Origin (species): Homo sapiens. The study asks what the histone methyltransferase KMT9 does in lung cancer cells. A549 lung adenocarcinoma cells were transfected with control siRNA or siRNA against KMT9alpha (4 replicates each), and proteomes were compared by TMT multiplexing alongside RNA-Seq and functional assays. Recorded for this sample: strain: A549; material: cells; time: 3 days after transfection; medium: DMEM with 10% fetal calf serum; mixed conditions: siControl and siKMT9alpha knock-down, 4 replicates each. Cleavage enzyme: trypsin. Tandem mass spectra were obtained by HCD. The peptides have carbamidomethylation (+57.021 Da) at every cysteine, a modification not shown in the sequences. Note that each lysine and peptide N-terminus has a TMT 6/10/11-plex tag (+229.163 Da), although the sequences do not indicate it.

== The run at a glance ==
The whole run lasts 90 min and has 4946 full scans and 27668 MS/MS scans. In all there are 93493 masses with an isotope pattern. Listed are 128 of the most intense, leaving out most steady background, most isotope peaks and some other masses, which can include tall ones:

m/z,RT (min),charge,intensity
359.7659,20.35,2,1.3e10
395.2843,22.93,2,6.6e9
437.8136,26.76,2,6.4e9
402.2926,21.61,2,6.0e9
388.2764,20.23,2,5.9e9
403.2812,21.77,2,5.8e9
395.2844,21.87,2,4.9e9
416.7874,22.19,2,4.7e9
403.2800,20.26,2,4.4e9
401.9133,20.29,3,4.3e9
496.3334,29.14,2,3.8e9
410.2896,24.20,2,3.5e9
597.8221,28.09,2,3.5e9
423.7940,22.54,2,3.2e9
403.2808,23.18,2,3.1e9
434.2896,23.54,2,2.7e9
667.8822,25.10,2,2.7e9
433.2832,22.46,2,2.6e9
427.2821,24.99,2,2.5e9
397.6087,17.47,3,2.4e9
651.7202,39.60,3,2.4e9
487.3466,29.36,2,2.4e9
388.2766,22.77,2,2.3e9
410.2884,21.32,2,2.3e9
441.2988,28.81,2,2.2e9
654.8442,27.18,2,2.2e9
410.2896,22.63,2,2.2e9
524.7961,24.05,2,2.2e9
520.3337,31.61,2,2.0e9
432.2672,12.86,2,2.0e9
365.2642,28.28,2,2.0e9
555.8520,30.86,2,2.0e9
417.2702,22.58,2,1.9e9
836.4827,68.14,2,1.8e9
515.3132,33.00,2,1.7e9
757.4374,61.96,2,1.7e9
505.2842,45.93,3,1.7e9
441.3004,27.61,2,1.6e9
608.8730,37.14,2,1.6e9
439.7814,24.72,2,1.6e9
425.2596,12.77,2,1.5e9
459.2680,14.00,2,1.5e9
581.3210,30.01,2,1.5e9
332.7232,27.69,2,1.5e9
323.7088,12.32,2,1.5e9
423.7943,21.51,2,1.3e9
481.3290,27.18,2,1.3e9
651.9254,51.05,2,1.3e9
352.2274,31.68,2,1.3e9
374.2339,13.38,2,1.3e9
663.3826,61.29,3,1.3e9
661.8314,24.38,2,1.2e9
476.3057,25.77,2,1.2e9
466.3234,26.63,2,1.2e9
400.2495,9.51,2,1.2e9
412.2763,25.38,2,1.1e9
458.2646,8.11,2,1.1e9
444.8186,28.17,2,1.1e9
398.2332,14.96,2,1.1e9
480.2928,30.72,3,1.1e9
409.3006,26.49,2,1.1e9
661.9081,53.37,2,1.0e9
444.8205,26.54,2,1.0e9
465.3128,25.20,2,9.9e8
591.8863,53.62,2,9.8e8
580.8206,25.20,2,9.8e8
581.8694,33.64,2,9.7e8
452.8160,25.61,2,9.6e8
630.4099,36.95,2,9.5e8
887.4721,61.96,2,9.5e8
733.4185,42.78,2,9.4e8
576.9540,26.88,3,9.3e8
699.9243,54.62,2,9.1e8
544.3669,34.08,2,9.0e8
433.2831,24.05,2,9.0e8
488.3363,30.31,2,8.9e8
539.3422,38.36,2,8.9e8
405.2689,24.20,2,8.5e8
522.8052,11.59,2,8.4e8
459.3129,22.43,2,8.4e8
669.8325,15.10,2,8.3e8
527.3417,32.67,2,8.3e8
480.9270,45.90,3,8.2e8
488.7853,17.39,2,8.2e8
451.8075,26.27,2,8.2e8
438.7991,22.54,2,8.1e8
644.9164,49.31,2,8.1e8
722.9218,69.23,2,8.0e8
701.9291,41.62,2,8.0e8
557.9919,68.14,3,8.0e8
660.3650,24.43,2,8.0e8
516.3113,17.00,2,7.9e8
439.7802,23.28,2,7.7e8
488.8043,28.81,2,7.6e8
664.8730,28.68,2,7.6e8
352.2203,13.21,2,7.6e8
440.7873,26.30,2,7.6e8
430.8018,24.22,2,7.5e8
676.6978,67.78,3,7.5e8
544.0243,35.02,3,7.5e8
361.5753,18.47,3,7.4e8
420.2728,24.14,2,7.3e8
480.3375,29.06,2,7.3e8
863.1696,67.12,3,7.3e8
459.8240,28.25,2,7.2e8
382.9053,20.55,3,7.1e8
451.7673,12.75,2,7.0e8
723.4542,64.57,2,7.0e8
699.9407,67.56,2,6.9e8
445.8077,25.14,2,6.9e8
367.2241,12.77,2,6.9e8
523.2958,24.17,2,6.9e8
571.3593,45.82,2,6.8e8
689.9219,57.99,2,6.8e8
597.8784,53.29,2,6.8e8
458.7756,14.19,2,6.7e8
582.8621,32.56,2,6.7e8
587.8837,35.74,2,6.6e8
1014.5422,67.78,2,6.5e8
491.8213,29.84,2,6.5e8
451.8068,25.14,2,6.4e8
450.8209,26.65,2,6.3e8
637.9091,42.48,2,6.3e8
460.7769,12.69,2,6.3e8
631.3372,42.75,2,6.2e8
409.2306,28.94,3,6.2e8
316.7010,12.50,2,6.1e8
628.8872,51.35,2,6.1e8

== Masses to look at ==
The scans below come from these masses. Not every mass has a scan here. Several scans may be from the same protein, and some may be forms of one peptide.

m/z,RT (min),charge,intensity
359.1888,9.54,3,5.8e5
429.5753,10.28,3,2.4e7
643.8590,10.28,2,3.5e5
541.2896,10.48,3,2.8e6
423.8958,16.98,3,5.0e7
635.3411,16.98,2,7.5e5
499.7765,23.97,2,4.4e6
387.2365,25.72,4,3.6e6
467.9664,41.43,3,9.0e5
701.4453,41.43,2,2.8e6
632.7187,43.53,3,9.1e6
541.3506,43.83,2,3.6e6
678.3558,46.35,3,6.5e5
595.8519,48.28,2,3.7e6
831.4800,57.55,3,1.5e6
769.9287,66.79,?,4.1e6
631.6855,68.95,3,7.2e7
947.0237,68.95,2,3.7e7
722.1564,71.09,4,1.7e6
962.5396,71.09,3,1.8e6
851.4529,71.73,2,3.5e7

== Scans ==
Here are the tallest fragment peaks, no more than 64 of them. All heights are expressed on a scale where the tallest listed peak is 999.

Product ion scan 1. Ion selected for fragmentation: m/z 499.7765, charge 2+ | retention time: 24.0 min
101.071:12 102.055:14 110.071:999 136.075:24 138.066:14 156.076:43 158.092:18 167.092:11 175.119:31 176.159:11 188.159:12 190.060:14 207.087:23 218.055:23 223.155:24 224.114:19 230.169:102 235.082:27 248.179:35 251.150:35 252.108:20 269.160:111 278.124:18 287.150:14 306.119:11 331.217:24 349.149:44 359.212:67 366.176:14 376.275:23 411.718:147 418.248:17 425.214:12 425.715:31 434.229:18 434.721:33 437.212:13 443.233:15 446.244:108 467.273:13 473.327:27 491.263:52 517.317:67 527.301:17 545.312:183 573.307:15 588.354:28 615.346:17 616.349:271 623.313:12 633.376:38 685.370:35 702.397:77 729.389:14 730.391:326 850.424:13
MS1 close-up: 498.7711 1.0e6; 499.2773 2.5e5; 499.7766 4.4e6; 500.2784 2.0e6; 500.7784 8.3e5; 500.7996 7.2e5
Peak identities: 269.160 = y2 | 359.212 = b1 | 446.244 = b2 | 545.312 = b3 | 616.349 = b4 | 730.391 = b5 | 434.229 = b6(2+) | 251.150 = y2-H2O | 366.176 = y3-NH3 | 437.212 = y4-NH3 | 623.313 = y6-NH3 | 527.301 = b3-H2O | 850.424 = b6-NH3 | 425.715 = b6-NH3(2+) | 331.217 = a1 | 418.248 = a2 | 517.317 = a3 | 588.354 = a4 | 702.397 = a5 | 491.263 = precursor-NH3(2+) | 224.114 = internal-NH-CO | 252.108 = internal-NH | 102.055 = E immonium | 110.071 = H immonium | 230.169 = intact tag
Top candidate: ESVANHL
Probability correct: 99%
Other candidates: none found

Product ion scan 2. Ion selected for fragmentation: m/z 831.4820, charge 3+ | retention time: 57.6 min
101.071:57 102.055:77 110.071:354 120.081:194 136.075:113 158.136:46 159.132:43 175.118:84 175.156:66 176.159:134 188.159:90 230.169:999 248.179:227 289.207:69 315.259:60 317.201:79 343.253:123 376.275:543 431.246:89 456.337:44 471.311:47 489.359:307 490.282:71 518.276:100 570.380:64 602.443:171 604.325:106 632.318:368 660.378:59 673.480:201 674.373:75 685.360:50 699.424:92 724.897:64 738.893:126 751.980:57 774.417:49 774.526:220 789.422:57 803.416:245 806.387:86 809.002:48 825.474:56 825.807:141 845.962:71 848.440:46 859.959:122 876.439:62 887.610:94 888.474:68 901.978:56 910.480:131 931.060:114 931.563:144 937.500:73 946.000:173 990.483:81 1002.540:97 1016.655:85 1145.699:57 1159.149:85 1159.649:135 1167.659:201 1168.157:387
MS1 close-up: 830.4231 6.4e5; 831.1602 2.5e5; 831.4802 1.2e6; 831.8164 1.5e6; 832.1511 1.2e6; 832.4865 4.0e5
Peak identities: 376.275 = y1 | 489.359 = y2 | 602.443 = y3 | 673.480 = y4 | 774.526 = y5 | 887.610 = y6 | 1016.655 = y7 | 1145.699 = y8 | 751.980 = y9(2+) | 809.002 = y10(2+) | 931.060 = y12(2+) | 317.201 = b1 | 431.246 = b2 | 518.276 = b3 | 632.318 = b4 | 876.439 = b6 | 990.483 = b7 | 674.373 = b8(2+) | 738.893 = b9(2+) | 803.416 = b10(2+) | 859.959 = b11(2+) | 910.480 = b12(2+) | 946.000 = b13(2+) | 1002.540 = b14(2+) | 289.207 = a1 | 490.282 = a3 | 604.325 = a4 | 848.440 = a6 | 825.474 = precursor-H2O(3+) | 825.807 = precursor-NH3(3+) | 102.055 = E immonium | 120.081 = F immonium | 230.169 = intact tag | 931.563 = y12(2+) isotope
Top candidate: SNSNPFNKEELTAILK
Probability correct: 99%
Other candidates: none found

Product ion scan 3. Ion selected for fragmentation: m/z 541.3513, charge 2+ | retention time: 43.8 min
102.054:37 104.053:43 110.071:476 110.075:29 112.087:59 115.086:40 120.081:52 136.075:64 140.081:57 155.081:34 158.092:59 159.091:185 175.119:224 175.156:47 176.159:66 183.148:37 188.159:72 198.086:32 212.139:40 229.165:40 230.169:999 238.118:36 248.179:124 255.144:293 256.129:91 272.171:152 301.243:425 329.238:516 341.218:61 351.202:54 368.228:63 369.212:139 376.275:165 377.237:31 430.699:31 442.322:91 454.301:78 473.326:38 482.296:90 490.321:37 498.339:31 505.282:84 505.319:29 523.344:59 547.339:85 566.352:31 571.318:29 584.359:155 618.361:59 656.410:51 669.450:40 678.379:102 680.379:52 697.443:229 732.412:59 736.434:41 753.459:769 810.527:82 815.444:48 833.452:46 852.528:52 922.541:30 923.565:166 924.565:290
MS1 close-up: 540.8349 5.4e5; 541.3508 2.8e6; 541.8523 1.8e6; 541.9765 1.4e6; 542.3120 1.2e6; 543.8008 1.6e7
Peak identities: 175.119 = y1 | 272.171 = y2 | 498.339 = y4 | 656.410 = y6 | 753.459 = y7 | 377.237 = y7(2+) | 329.238 = b1 | 584.359 = b4 | 697.443 = b5 | 810.527 = b6 | 158.092 = y1-NH3 | 255.144 = y2-NH3 | 368.228 = y3-NH3 | 736.434 = y7-NH3 | 566.352 = b4-H2O | 301.243 = a1 | 669.450 = a5 | 155.081 = internal-PG | 238.118 = internal-PGT-H2O | 256.129 = internal-PGT | 369.212 = internal-PGTL | 482.296 = internal-PGTLL | 112.087 = R-NH3 immonium | 230.169 = intact tag
Top candidate: VPGTLLPR
Probability correct: 99%
Other candidates: none found

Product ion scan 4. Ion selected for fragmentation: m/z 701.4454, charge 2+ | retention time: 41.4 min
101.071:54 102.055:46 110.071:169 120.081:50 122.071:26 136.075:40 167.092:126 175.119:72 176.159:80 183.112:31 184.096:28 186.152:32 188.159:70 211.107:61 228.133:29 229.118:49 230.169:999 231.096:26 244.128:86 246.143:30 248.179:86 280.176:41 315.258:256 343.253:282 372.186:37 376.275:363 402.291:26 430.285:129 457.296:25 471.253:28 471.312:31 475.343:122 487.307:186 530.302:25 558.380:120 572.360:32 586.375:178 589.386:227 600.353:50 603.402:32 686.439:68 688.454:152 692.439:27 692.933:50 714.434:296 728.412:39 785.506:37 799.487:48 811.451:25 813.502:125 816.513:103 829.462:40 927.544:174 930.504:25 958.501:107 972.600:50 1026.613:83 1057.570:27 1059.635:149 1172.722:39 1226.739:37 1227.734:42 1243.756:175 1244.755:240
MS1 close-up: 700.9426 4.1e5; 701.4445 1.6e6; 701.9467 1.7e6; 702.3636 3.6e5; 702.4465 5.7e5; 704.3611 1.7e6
Peak identities: 376.275 = y1 | 475.343 = y2 | 589.386 = y3 | 688.454 = y4 | 816.513 = y5 | 972.600 = y7 | 1059.635 = y8 | 343.253 = b1 | 430.285 = b2 | 487.307 = b3 | 586.375 = b4 | 714.434 = b5 | 813.502 = b6 | 927.544 = b7 | 1026.613 = b8 | 572.360 = y3-NH3 | 799.487 = y5-NH3 | 315.258 = a1 | 402.291 = a2 | 558.380 = a4 | 686.439 = a5 | 785.506 = a6 | 692.439 = precursor-H2O(2+) | 692.933 = precursor-NH3(2+) | 228.133 = internal-VQ | 244.128 = internal-SGV | 372.186 = internal-SGVQ | 101.071 = Q immonium | 230.169 = intact tag
Top candidate: ISGVQVNVK
Probability correct: 99%
Other candidates: none found

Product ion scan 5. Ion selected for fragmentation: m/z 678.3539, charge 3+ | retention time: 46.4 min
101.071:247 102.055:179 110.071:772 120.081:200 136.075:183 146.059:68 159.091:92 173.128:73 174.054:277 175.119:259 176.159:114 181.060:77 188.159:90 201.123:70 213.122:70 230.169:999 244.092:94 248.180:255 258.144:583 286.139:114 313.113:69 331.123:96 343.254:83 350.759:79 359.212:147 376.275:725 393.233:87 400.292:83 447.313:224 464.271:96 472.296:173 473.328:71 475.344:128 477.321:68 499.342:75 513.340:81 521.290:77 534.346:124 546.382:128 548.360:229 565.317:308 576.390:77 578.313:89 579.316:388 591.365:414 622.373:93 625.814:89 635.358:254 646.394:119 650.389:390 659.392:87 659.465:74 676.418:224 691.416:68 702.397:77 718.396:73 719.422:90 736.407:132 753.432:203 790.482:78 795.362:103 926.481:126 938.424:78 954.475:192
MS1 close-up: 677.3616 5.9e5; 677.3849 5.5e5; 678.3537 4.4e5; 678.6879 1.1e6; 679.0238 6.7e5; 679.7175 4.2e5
Peak identities: -
Top candidate: unknown

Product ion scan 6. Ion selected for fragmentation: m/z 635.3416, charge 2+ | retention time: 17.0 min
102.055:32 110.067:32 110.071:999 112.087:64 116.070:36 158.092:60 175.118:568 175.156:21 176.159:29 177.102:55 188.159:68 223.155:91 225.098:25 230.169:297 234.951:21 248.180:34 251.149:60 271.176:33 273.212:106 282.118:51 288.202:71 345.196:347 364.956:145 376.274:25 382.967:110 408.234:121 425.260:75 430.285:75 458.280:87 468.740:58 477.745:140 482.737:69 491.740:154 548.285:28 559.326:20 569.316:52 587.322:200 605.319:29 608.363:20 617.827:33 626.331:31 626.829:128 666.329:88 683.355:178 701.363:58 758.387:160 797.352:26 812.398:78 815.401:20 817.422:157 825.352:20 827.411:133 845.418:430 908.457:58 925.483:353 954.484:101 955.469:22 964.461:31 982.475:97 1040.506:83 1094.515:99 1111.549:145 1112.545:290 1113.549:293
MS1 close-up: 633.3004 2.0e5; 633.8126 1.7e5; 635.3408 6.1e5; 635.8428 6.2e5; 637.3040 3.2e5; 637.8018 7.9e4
Peak identities: 175.118 = y1 | 288.202 = y2 | 425.260 = y3 | 569.316 = y5 | 683.355 = y6 | 812.398 = y7 | 925.483 = y8 | 345.196 = b1 | 458.280 = b2 | 587.322 = b3 | 701.363 = b4 | 758.387 = b5 | 845.418 = b6 | 982.475 = b7 | 491.740 = b7(2+) | 548.285 = b8(2+) | 158.092 = y1-NH3 | 271.176 = y2-NH3 | 408.234 = y3-NH3 | 666.329 = y6-NH3 | 908.457 = y8-NH3 | 827.411 = b6-H2O | 964.461 = b7-H2O | 482.737 = b7-H2O(2+) | 430.285 = a2 | 559.326 = a3 | 817.422 = a6 | 954.484 = a7 | 626.331 = precursor-H2O(2+) | 626.829 = precursor-NH3(2+) | 223.155 = internal-HI-CO | 225.098 = internal-SH | 251.149 = internal-HI | 282.118 = internal-GSH | 102.055 = E immonium | 110.071 = H immonium | 112.087 = R-NH3 immonium | 230.169 = intact tag
Top candidate: DLENGSHIR
Probability correct: 99%
Other candidates: none found

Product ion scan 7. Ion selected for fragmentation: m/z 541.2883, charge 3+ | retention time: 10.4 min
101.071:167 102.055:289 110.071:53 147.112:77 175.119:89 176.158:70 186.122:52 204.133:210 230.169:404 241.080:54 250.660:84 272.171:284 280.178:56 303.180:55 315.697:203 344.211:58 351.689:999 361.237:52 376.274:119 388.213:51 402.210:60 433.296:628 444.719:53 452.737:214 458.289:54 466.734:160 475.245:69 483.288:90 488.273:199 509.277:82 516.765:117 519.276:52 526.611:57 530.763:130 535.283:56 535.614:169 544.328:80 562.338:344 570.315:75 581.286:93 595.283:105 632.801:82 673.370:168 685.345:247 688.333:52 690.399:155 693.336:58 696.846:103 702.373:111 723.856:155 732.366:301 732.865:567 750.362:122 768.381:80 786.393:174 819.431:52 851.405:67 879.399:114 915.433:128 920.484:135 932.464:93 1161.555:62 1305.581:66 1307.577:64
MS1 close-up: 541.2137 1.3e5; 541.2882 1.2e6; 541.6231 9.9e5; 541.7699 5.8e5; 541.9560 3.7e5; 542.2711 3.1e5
Peak identities: 376.274 = y1 | 433.296 = y2 | 562.338 = y3 | 690.399 = y4 | 819.431 = y5 | 920.484 = y6 | 344.211 = b1 | 250.660 = b2(2+) | 702.373 = b4 | 351.689 = b4(2+) | 402.210 = b5(2+) | 932.464 = b6 | 466.734 = b6(2+) | 530.763 = b7(2+) | 595.283 = b8(2+) | 544.328 = y3-H2O | 673.370 = y4-NH3 | 483.288 = b2-NH3 | 570.315 = b3-NH3 | 685.345 = b4-NH3 | 786.393 = b5-NH3 | 915.433 = b6-NH3 | 535.283 = precursor-H2O(3+) | 535.614 = precursor-NH3(3+) | 101.071 = Q immonium | 102.055 = E immonium | 230.169 = intact tag
Top candidate: NRSDTEQEGK
Probability correct: 99%
Other candidates: none found

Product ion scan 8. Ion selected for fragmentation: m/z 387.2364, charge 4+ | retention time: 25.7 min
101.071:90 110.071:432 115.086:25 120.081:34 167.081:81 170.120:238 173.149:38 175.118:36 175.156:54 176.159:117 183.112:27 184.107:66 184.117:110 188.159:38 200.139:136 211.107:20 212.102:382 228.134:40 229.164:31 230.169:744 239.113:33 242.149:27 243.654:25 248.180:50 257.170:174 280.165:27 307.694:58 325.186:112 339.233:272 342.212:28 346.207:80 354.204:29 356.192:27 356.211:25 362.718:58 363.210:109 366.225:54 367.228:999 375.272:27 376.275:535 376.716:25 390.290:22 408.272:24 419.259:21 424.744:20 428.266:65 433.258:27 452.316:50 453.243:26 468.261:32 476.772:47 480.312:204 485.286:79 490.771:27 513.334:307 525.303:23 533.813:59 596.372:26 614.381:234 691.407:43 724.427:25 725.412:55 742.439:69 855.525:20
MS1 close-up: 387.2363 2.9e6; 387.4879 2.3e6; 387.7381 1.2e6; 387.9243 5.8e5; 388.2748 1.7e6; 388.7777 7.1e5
Peak identities: 376.275 = y1 | 513.334 = y2 | 257.170 = y2(2+) | 614.381 = y3 | 307.694 = y3(2+) | 742.439 = y4 | 855.525 = y5 | 428.266 = y5(2+) | 485.286 = y6(2+) | 533.813 = y7(2+) | 356.211 = y7(3+) | 367.228 = b1 | 184.117 = b1(2+) | 480.312 = b2 | 691.407 = b4 | 346.207 = b4(2+) | 596.372 = y3-H2O | 724.427 = y4-H2O | 725.412 = y4-NH3 | 362.718 = y4-H2O(2+) | 363.210 = y4-NH3(2+) | 419.259 = y5-H2O(2+) | 476.772 = y6-NH3(2+) | 525.303 = y7-NH3(2+) | 339.233 = a1 | 452.316 = a2 | 184.107 = internal-PN-CO | 200.139 = internal-NL-CO | 212.102 = internal-PN | 228.134 = internal-NL | 239.113 = internal-TH | 242.149 = internal-LQ | 325.186 = internal-LPN | 356.192 = internal-NLQ | 453.243 = internal-PNLQ | 101.071 = Q immonium | 110.071 = H immonium | 230.169 = intact tag
Top candidate: HLPNLQTHK
Probability correct: 99%
Other candidates: none found

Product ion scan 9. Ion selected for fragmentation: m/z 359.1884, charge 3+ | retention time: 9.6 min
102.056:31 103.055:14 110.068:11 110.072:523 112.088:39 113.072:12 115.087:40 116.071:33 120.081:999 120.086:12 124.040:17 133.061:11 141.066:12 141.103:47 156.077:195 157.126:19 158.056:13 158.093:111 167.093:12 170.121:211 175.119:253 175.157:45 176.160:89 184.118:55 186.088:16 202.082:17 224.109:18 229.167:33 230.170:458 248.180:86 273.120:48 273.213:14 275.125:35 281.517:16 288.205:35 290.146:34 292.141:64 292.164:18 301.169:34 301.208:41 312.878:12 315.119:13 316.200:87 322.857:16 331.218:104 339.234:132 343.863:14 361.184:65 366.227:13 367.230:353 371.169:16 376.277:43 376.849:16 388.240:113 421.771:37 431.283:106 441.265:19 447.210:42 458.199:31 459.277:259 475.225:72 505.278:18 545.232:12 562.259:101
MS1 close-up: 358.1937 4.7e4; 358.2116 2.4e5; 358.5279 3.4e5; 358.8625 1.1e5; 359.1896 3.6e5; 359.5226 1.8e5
Peak identities: 175.119 = y1 | 290.146 = y2 | 361.184 = y3 | 475.225 = y4 | 562.259 = y5 | 367.230 = b1 | 184.118 = b1(2+) | 301.169 = b3(2+) | 158.093 = y1-NH3 | 273.120 = y2-NH3 | 458.199 = y4-NH3 | 545.232 = y5-NH3 | 292.164 = b3-H2O(2+) | 339.234 = a1 | 186.088 = internal-NA | 202.082 = internal-SN | 110.072 = H immonium | 112.088 = R-NH3 immonium | 120.081 = F immonium | 230.170 = intact tag
Top candidate: HFSNADR
Probability correct: 99%
Other candidates: none found

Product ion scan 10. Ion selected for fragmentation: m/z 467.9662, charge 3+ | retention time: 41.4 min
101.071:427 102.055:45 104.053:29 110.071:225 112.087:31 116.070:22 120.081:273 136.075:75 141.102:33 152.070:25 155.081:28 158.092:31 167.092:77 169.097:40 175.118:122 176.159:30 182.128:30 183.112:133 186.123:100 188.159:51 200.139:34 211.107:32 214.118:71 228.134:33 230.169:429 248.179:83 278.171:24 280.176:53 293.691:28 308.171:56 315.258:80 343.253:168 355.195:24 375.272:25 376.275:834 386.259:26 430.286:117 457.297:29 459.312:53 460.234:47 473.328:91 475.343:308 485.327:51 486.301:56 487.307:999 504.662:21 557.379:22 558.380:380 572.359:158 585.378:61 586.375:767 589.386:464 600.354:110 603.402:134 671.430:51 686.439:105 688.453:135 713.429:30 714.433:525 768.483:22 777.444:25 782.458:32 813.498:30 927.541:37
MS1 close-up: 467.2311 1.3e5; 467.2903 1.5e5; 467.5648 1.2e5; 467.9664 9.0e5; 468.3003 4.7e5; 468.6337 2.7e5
Same neutral mass as scan 4, in a different charge state and at about the same time. Recurring here: that scan's b4, b5, b6, b7, y1, y2, y3 and y4.
Peak identities: 376.275 = y1 | 475.343 = y2 | 589.386 = y3 | 688.453 = y4 | 343.253 = b1 | 430.286 = b2 | 487.307 = b3 | 586.375 = b4 | 714.433 = b5 | 813.498 = b6 | 927.541 = b7 | 572.359 = y3-NH3 | 671.430 = y4-NH3 | 315.258 = a1 | 459.312 = a3 | 558.380 = a4 | 686.439 = a5 | 186.123 = internal-VN-CO | 200.139 = internal-VQ-CO | 214.118 = internal-VN | 228.134 = internal-VQ | 101.071 = Q immonium | 230.169 = intact tag
Top candidate: ISGVQVNVK
Probability correct: 99%
Other candidates: none found

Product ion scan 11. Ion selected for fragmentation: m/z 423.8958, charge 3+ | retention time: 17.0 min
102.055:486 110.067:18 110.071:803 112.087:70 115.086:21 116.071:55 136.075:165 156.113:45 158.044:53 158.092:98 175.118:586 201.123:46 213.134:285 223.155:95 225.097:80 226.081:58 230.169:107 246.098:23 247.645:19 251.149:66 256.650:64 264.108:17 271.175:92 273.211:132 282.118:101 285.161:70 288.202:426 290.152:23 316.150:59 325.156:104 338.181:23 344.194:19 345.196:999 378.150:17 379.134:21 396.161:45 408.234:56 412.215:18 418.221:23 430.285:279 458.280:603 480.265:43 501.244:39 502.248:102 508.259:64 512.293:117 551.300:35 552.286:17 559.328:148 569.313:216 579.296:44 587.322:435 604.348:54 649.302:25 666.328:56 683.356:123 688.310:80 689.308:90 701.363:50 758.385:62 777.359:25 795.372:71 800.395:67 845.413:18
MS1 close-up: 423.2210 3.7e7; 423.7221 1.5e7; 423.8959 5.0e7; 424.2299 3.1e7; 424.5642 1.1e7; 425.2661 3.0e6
The same neutral mass as scan 6, at another charge and at about the same time. Recurring here: that scan's b3, b4, b5, b6, y1, y2, y5 and y6.
Peak identities: 175.118 = y1 | 288.202 = y2 | 213.134 = y3(2+) | 512.293 = y4 | 256.650 = y4(2+) | 569.313 = y5 | 285.161 = y5(2+) | 683.356 = y6 | 345.196 = b1 | 458.280 = b2 | 587.322 = b3 | 701.363 = b4 | 758.385 = b5 | 845.413 = b6 | 158.092 = y1-NH3 | 271.175 = y2-NH3 | 408.234 = y3-NH3 | 247.645 = y4-H2O(2+) | 551.300 = y5-H2O | 552.286 = y5-NH3 | 666.328 = y6-NH3 | 795.372 = y7-NH3 | 430.285 = a2 | 559.328 = a3 | 418.221 = precursor-NH3(3+) | 223.155 = internal-HI-CO | 225.097 = internal-SH | 251.149 = internal-HI | 264.108 = internal-GSH-H2O | 282.118 = internal-GSH | 338.181 = internal-SHI | 396.161 = internal-NGSH | 102.055 = E immonium | 110.071 = H immonium | 112.087 = R-NH3 immonium | 230.169 = intact tag
Top candidate: DLENGSHIR
Probability correct: 99%
Other candidates: none found

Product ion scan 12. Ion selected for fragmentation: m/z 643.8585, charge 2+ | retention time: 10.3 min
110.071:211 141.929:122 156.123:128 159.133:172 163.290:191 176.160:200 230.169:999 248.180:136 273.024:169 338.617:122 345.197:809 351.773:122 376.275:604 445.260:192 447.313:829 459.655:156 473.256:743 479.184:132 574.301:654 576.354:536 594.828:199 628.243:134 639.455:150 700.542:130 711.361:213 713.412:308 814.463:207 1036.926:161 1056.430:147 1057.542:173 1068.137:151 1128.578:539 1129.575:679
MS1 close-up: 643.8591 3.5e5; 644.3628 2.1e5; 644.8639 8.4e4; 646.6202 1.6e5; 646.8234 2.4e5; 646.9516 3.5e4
Peak identities: 376.275 = y1 | 447.313 = y2 | 576.354 = y3 | 713.412 = y4 | 814.463 = y5 | 345.197 = b1 | 473.256 = b2 | 574.301 = b3 | 711.361 = b4 | 445.260 = a2 | 110.071 = H immonium | 230.169 = intact tag
Top candidate: DQTHEAK
Probability correct: 99%
Other candidates: none found

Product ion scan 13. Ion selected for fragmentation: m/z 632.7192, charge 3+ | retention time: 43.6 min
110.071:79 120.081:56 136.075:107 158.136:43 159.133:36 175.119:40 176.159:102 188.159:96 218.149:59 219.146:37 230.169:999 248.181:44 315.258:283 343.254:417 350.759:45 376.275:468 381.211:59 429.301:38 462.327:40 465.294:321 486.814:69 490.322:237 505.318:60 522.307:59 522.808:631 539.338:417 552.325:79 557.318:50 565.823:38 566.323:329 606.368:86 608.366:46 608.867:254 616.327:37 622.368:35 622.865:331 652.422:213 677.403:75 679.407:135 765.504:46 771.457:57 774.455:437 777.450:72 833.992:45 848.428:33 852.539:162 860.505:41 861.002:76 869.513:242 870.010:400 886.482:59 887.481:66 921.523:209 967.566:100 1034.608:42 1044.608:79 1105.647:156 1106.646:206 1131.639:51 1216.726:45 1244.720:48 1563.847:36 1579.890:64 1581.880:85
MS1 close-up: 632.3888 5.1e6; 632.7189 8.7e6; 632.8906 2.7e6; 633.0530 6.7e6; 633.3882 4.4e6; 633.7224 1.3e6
Peak identities: 376.275 = y1 | 539.338 = y2 | 652.422 = y3 | 765.504 = y4 | 852.539 = y5 | 967.566 = y6 | 777.450 = y9(2+) | 343.254 = b1 | 350.759 = b2(2+) | 465.294 = b4(2+) | 1044.608 = b5 | 522.808 = b5(2+) | 1131.639 = b6 | 566.323 = b6(2+) | 1244.720 = b7 | 622.865 = b7(2+) | 679.407 = b8(2+) | 522.307 = y2-NH3 | 557.318 = b6-H2O(2+) | 315.258 = a1 | 1216.726 = a7 | 136.075 = Y immonium | 230.169 = intact tag
Top candidate: LKNDDSLLYK
Probability correct: 99%
Other candidates: none found

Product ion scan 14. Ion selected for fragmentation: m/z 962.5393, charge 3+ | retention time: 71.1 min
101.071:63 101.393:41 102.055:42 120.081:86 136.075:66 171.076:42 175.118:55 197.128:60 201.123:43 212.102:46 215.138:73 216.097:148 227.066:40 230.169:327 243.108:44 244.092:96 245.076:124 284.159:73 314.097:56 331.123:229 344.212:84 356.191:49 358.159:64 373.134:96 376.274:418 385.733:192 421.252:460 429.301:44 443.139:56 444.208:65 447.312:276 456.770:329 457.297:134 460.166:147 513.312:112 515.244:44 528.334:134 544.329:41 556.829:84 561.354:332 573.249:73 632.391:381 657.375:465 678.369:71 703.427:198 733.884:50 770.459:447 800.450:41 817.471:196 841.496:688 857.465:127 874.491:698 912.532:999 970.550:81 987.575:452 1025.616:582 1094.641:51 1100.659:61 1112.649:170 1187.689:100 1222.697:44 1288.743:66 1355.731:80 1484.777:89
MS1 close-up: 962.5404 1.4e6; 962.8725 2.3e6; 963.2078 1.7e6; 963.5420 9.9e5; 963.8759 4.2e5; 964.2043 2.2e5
Peak identities: 376.274 = y1 | 447.312 = y2 | 561.354 = y3 | 632.391 = y4 | 703.427 = y5 | 817.471 = y6 | 874.491 = y7 | 987.575 = y8 | 1100.659 = y9 | 1187.689 = y10 | 1288.743 = y11 | 344.212 = b1 | 457.297 = b2 | 528.334 = b3 | 657.375 = b4 | 770.459 = b5 | 841.496 = b6 | 912.532 = b7 | 1025.616 = b8 | 1112.649 = b9 | 1355.731 = b11 | 1484.777 = b12 | 544.329 = y3-NH3 | 800.450 = y6-NH3 | 857.465 = y7-NH3 | 970.550 = y8-NH3 | 1094.641 = b9-H2O | 1222.697 = b10-H2O | 429.301 = a2 | 197.128 = internal-LT-H2O | 201.123 = internal-LS | 215.138 = internal-LT | 216.097 = internal-SQ | 227.066 = internal-DE-H2O | 243.108 = internal-GNA | 244.092 = internal-QD | 245.076 = internal-DE | 331.123 = internal-SQD | 356.191 = internal-LGNA | 358.159 = internal-DEL | 373.134 = internal-QDE | 444.208 = internal-LSQD | 460.166 = internal-SQDE | 101.071 = Q immonium | 102.055 = E immonium | 230.169 = intact tag
Top candidate: NIAELAALSQDELTSILGNAANAK
Probability correct: 99%
Other candidates: none found

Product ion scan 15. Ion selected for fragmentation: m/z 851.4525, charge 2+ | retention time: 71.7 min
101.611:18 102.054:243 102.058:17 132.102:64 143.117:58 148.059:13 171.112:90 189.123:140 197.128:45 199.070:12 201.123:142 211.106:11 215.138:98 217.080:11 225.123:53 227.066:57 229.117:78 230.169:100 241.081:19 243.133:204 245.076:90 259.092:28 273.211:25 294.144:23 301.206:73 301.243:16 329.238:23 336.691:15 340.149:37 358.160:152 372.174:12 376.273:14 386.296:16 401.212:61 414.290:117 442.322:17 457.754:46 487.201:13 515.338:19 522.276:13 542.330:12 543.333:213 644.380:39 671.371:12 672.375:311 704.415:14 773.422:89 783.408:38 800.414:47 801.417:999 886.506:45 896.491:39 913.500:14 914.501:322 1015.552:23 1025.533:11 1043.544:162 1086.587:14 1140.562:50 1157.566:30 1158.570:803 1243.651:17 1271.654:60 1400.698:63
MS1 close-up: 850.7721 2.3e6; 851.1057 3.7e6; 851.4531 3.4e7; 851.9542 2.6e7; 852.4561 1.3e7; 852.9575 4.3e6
Peak identities: 132.102 = y1 | 189.123 = y2 | 301.206 = b1 | 414.290 = b2 | 543.333 = b3 | 672.375 = b4 | 801.417 = b5 | 914.501 = b6 | 1043.544 = b7 | 1158.570 = b8 | 1271.654 = b9 | 1400.698 = b10 | 171.112 = y2-H2O | 783.408 = b5-H2O | 896.491 = b6-H2O | 1025.533 = b7-H2O | 1140.562 = b8-H2O | 273.211 = a1 | 386.296 = a2 | 515.338 = a3 | 644.380 = a4 | 773.422 = a5 | 886.506 = a6 | 1015.552 = a7 | 1243.651 = a9 | 201.123 = internal-DL-CO | 215.138 = internal-LE-CO | 217.080 = internal-ED-CO | 225.123 = internal-LE-H2O | 227.066 = internal-ED-H2O | 229.117 = internal-DL | 241.081 = internal-EE-H2O | 243.133 = internal-LE | 245.076 = internal-ED | 259.092 = internal-EE | 340.149 = internal-LED-H2O | 358.160 = internal-LED | 372.174 = internal-LEE | 487.201 = internal-ELED | 102.054 = E immonium | 230.169 = intact tag
Top candidate: ALEEELEDLELGL
Probability correct: 99%
Other candidates: none found

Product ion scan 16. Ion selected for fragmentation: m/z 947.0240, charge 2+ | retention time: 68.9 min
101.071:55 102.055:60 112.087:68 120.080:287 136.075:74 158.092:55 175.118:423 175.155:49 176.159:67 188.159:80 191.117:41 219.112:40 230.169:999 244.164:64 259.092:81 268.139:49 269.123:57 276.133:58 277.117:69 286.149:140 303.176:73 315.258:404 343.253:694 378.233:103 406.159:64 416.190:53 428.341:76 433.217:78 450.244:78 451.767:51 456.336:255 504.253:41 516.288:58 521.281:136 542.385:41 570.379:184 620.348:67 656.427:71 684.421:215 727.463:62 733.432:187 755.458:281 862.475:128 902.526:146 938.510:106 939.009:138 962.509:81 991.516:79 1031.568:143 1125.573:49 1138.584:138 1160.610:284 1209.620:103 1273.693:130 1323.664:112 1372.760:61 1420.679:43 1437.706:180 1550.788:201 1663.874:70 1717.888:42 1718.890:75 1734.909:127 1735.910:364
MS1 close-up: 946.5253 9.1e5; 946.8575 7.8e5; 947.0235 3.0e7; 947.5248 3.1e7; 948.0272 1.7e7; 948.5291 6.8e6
Peak identities: 175.118 = y1 | 303.176 = y2 | 450.244 = y3 | 521.281 = y4 | 620.348 = y5 | 733.432 = y6 | 862.475 = y7 | 991.516 = y8 | 1138.584 = y9 | 1209.620 = y10 | 1323.664 = y11 | 1437.706 = y12 | 1550.788 = y13 | 343.253 = b1 | 456.336 = b2 | 570.379 = b3 | 684.421 = b4 | 755.458 = b5 | 902.526 = b6 | 1031.568 = b7 | 1160.610 = b8 | 1273.693 = b9 | 1372.760 = b10 | 158.092 = y1-NH3 | 286.149 = y2-NH3 | 433.217 = y3-NH3 | 504.253 = y4-NH3 | 1420.679 = y12-NH3 | 315.258 = a1 | 428.341 = a2 | 542.385 = a3 | 656.427 = a4 | 727.463 = a5 | 938.510 = precursor-NH3(2+) | 191.117 = internal-AF-CO | 219.112 = internal-AF | 259.092 = internal-EE | 276.133 = internal-FQ | 277.117 = internal-FE | 406.159 = internal-FEE | 101.071 = Q immonium | 102.055 = E immonium | 112.087 = R-NH3 immonium | 120.080 = F immonium | 230.169 = intact tag | 939.009 = precursor-NH3(2+) isotope
Top candidate: LLNNAFEELVAFQR
Probability correct: 99%
Other candidates: none found

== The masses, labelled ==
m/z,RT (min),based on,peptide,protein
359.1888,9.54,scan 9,HFSNADR,CHD2
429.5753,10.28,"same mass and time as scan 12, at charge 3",DQTHEAK,THOC5
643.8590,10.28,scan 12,DQTHEAK,THOC5
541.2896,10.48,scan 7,NRSDTEQEGK,THOC5
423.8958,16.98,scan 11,DLENGSHIR,MCM3
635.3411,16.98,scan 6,DLENGSHIR,MCM3
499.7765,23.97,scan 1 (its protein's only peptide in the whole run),ESVANHL,GATAD1 (rests on one peptide)
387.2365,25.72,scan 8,HLPNLQTHK,TP53BP1
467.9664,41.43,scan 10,ISGVQVNVK,CHD2
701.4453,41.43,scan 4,ISGVQVNVK,CHD2
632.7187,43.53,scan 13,LKNDDSLLYK,CHD2 (or a close relative)
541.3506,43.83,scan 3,VPGTLLPR,AIDA
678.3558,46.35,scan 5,no label,-
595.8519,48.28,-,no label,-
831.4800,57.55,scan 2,SNSNPFNKEELTAILK,CHD2
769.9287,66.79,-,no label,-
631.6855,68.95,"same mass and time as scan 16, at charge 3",LLNNAFEELVAFQR,MCM3
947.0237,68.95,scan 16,LLNNAFEELVAFQR,MCM3
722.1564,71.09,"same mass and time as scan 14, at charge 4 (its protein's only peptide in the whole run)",NIAELAALSQDELTSILGNAANAK,ERCC4 (rests on one peptide)
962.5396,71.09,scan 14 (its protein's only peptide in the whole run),NIAELAALSQDELTSILGNAANAK,ERCC4 (rests on one peptide)
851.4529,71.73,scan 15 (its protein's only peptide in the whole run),ALEEELEDLELGL,PYM1 (rests on one peptide)

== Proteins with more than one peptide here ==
- Scans 2, 4, 9, 10 and 13: 4 peptides of Chromodomain-helicase-DNA-binding protein 2 (CHD2, O14647). These scans cover residues 622-631, 958-973, 1212-1220 and 1631-1637 of its 1828 residues. 1 of the peptides could also come from a close relative.
- Scans 6, 11 and 16: 2 peptides of DNA replication licensing factor MCM3 (MCM3, P25205). These scans cover residues 65-78 and 328-336 of its 808 residues.
- Scans 7 and 12: 2 peptides of THO complex subunit 5 (THOC5, Q13769). These scans cover residues 26-35 and 114-120 of its 683 residues.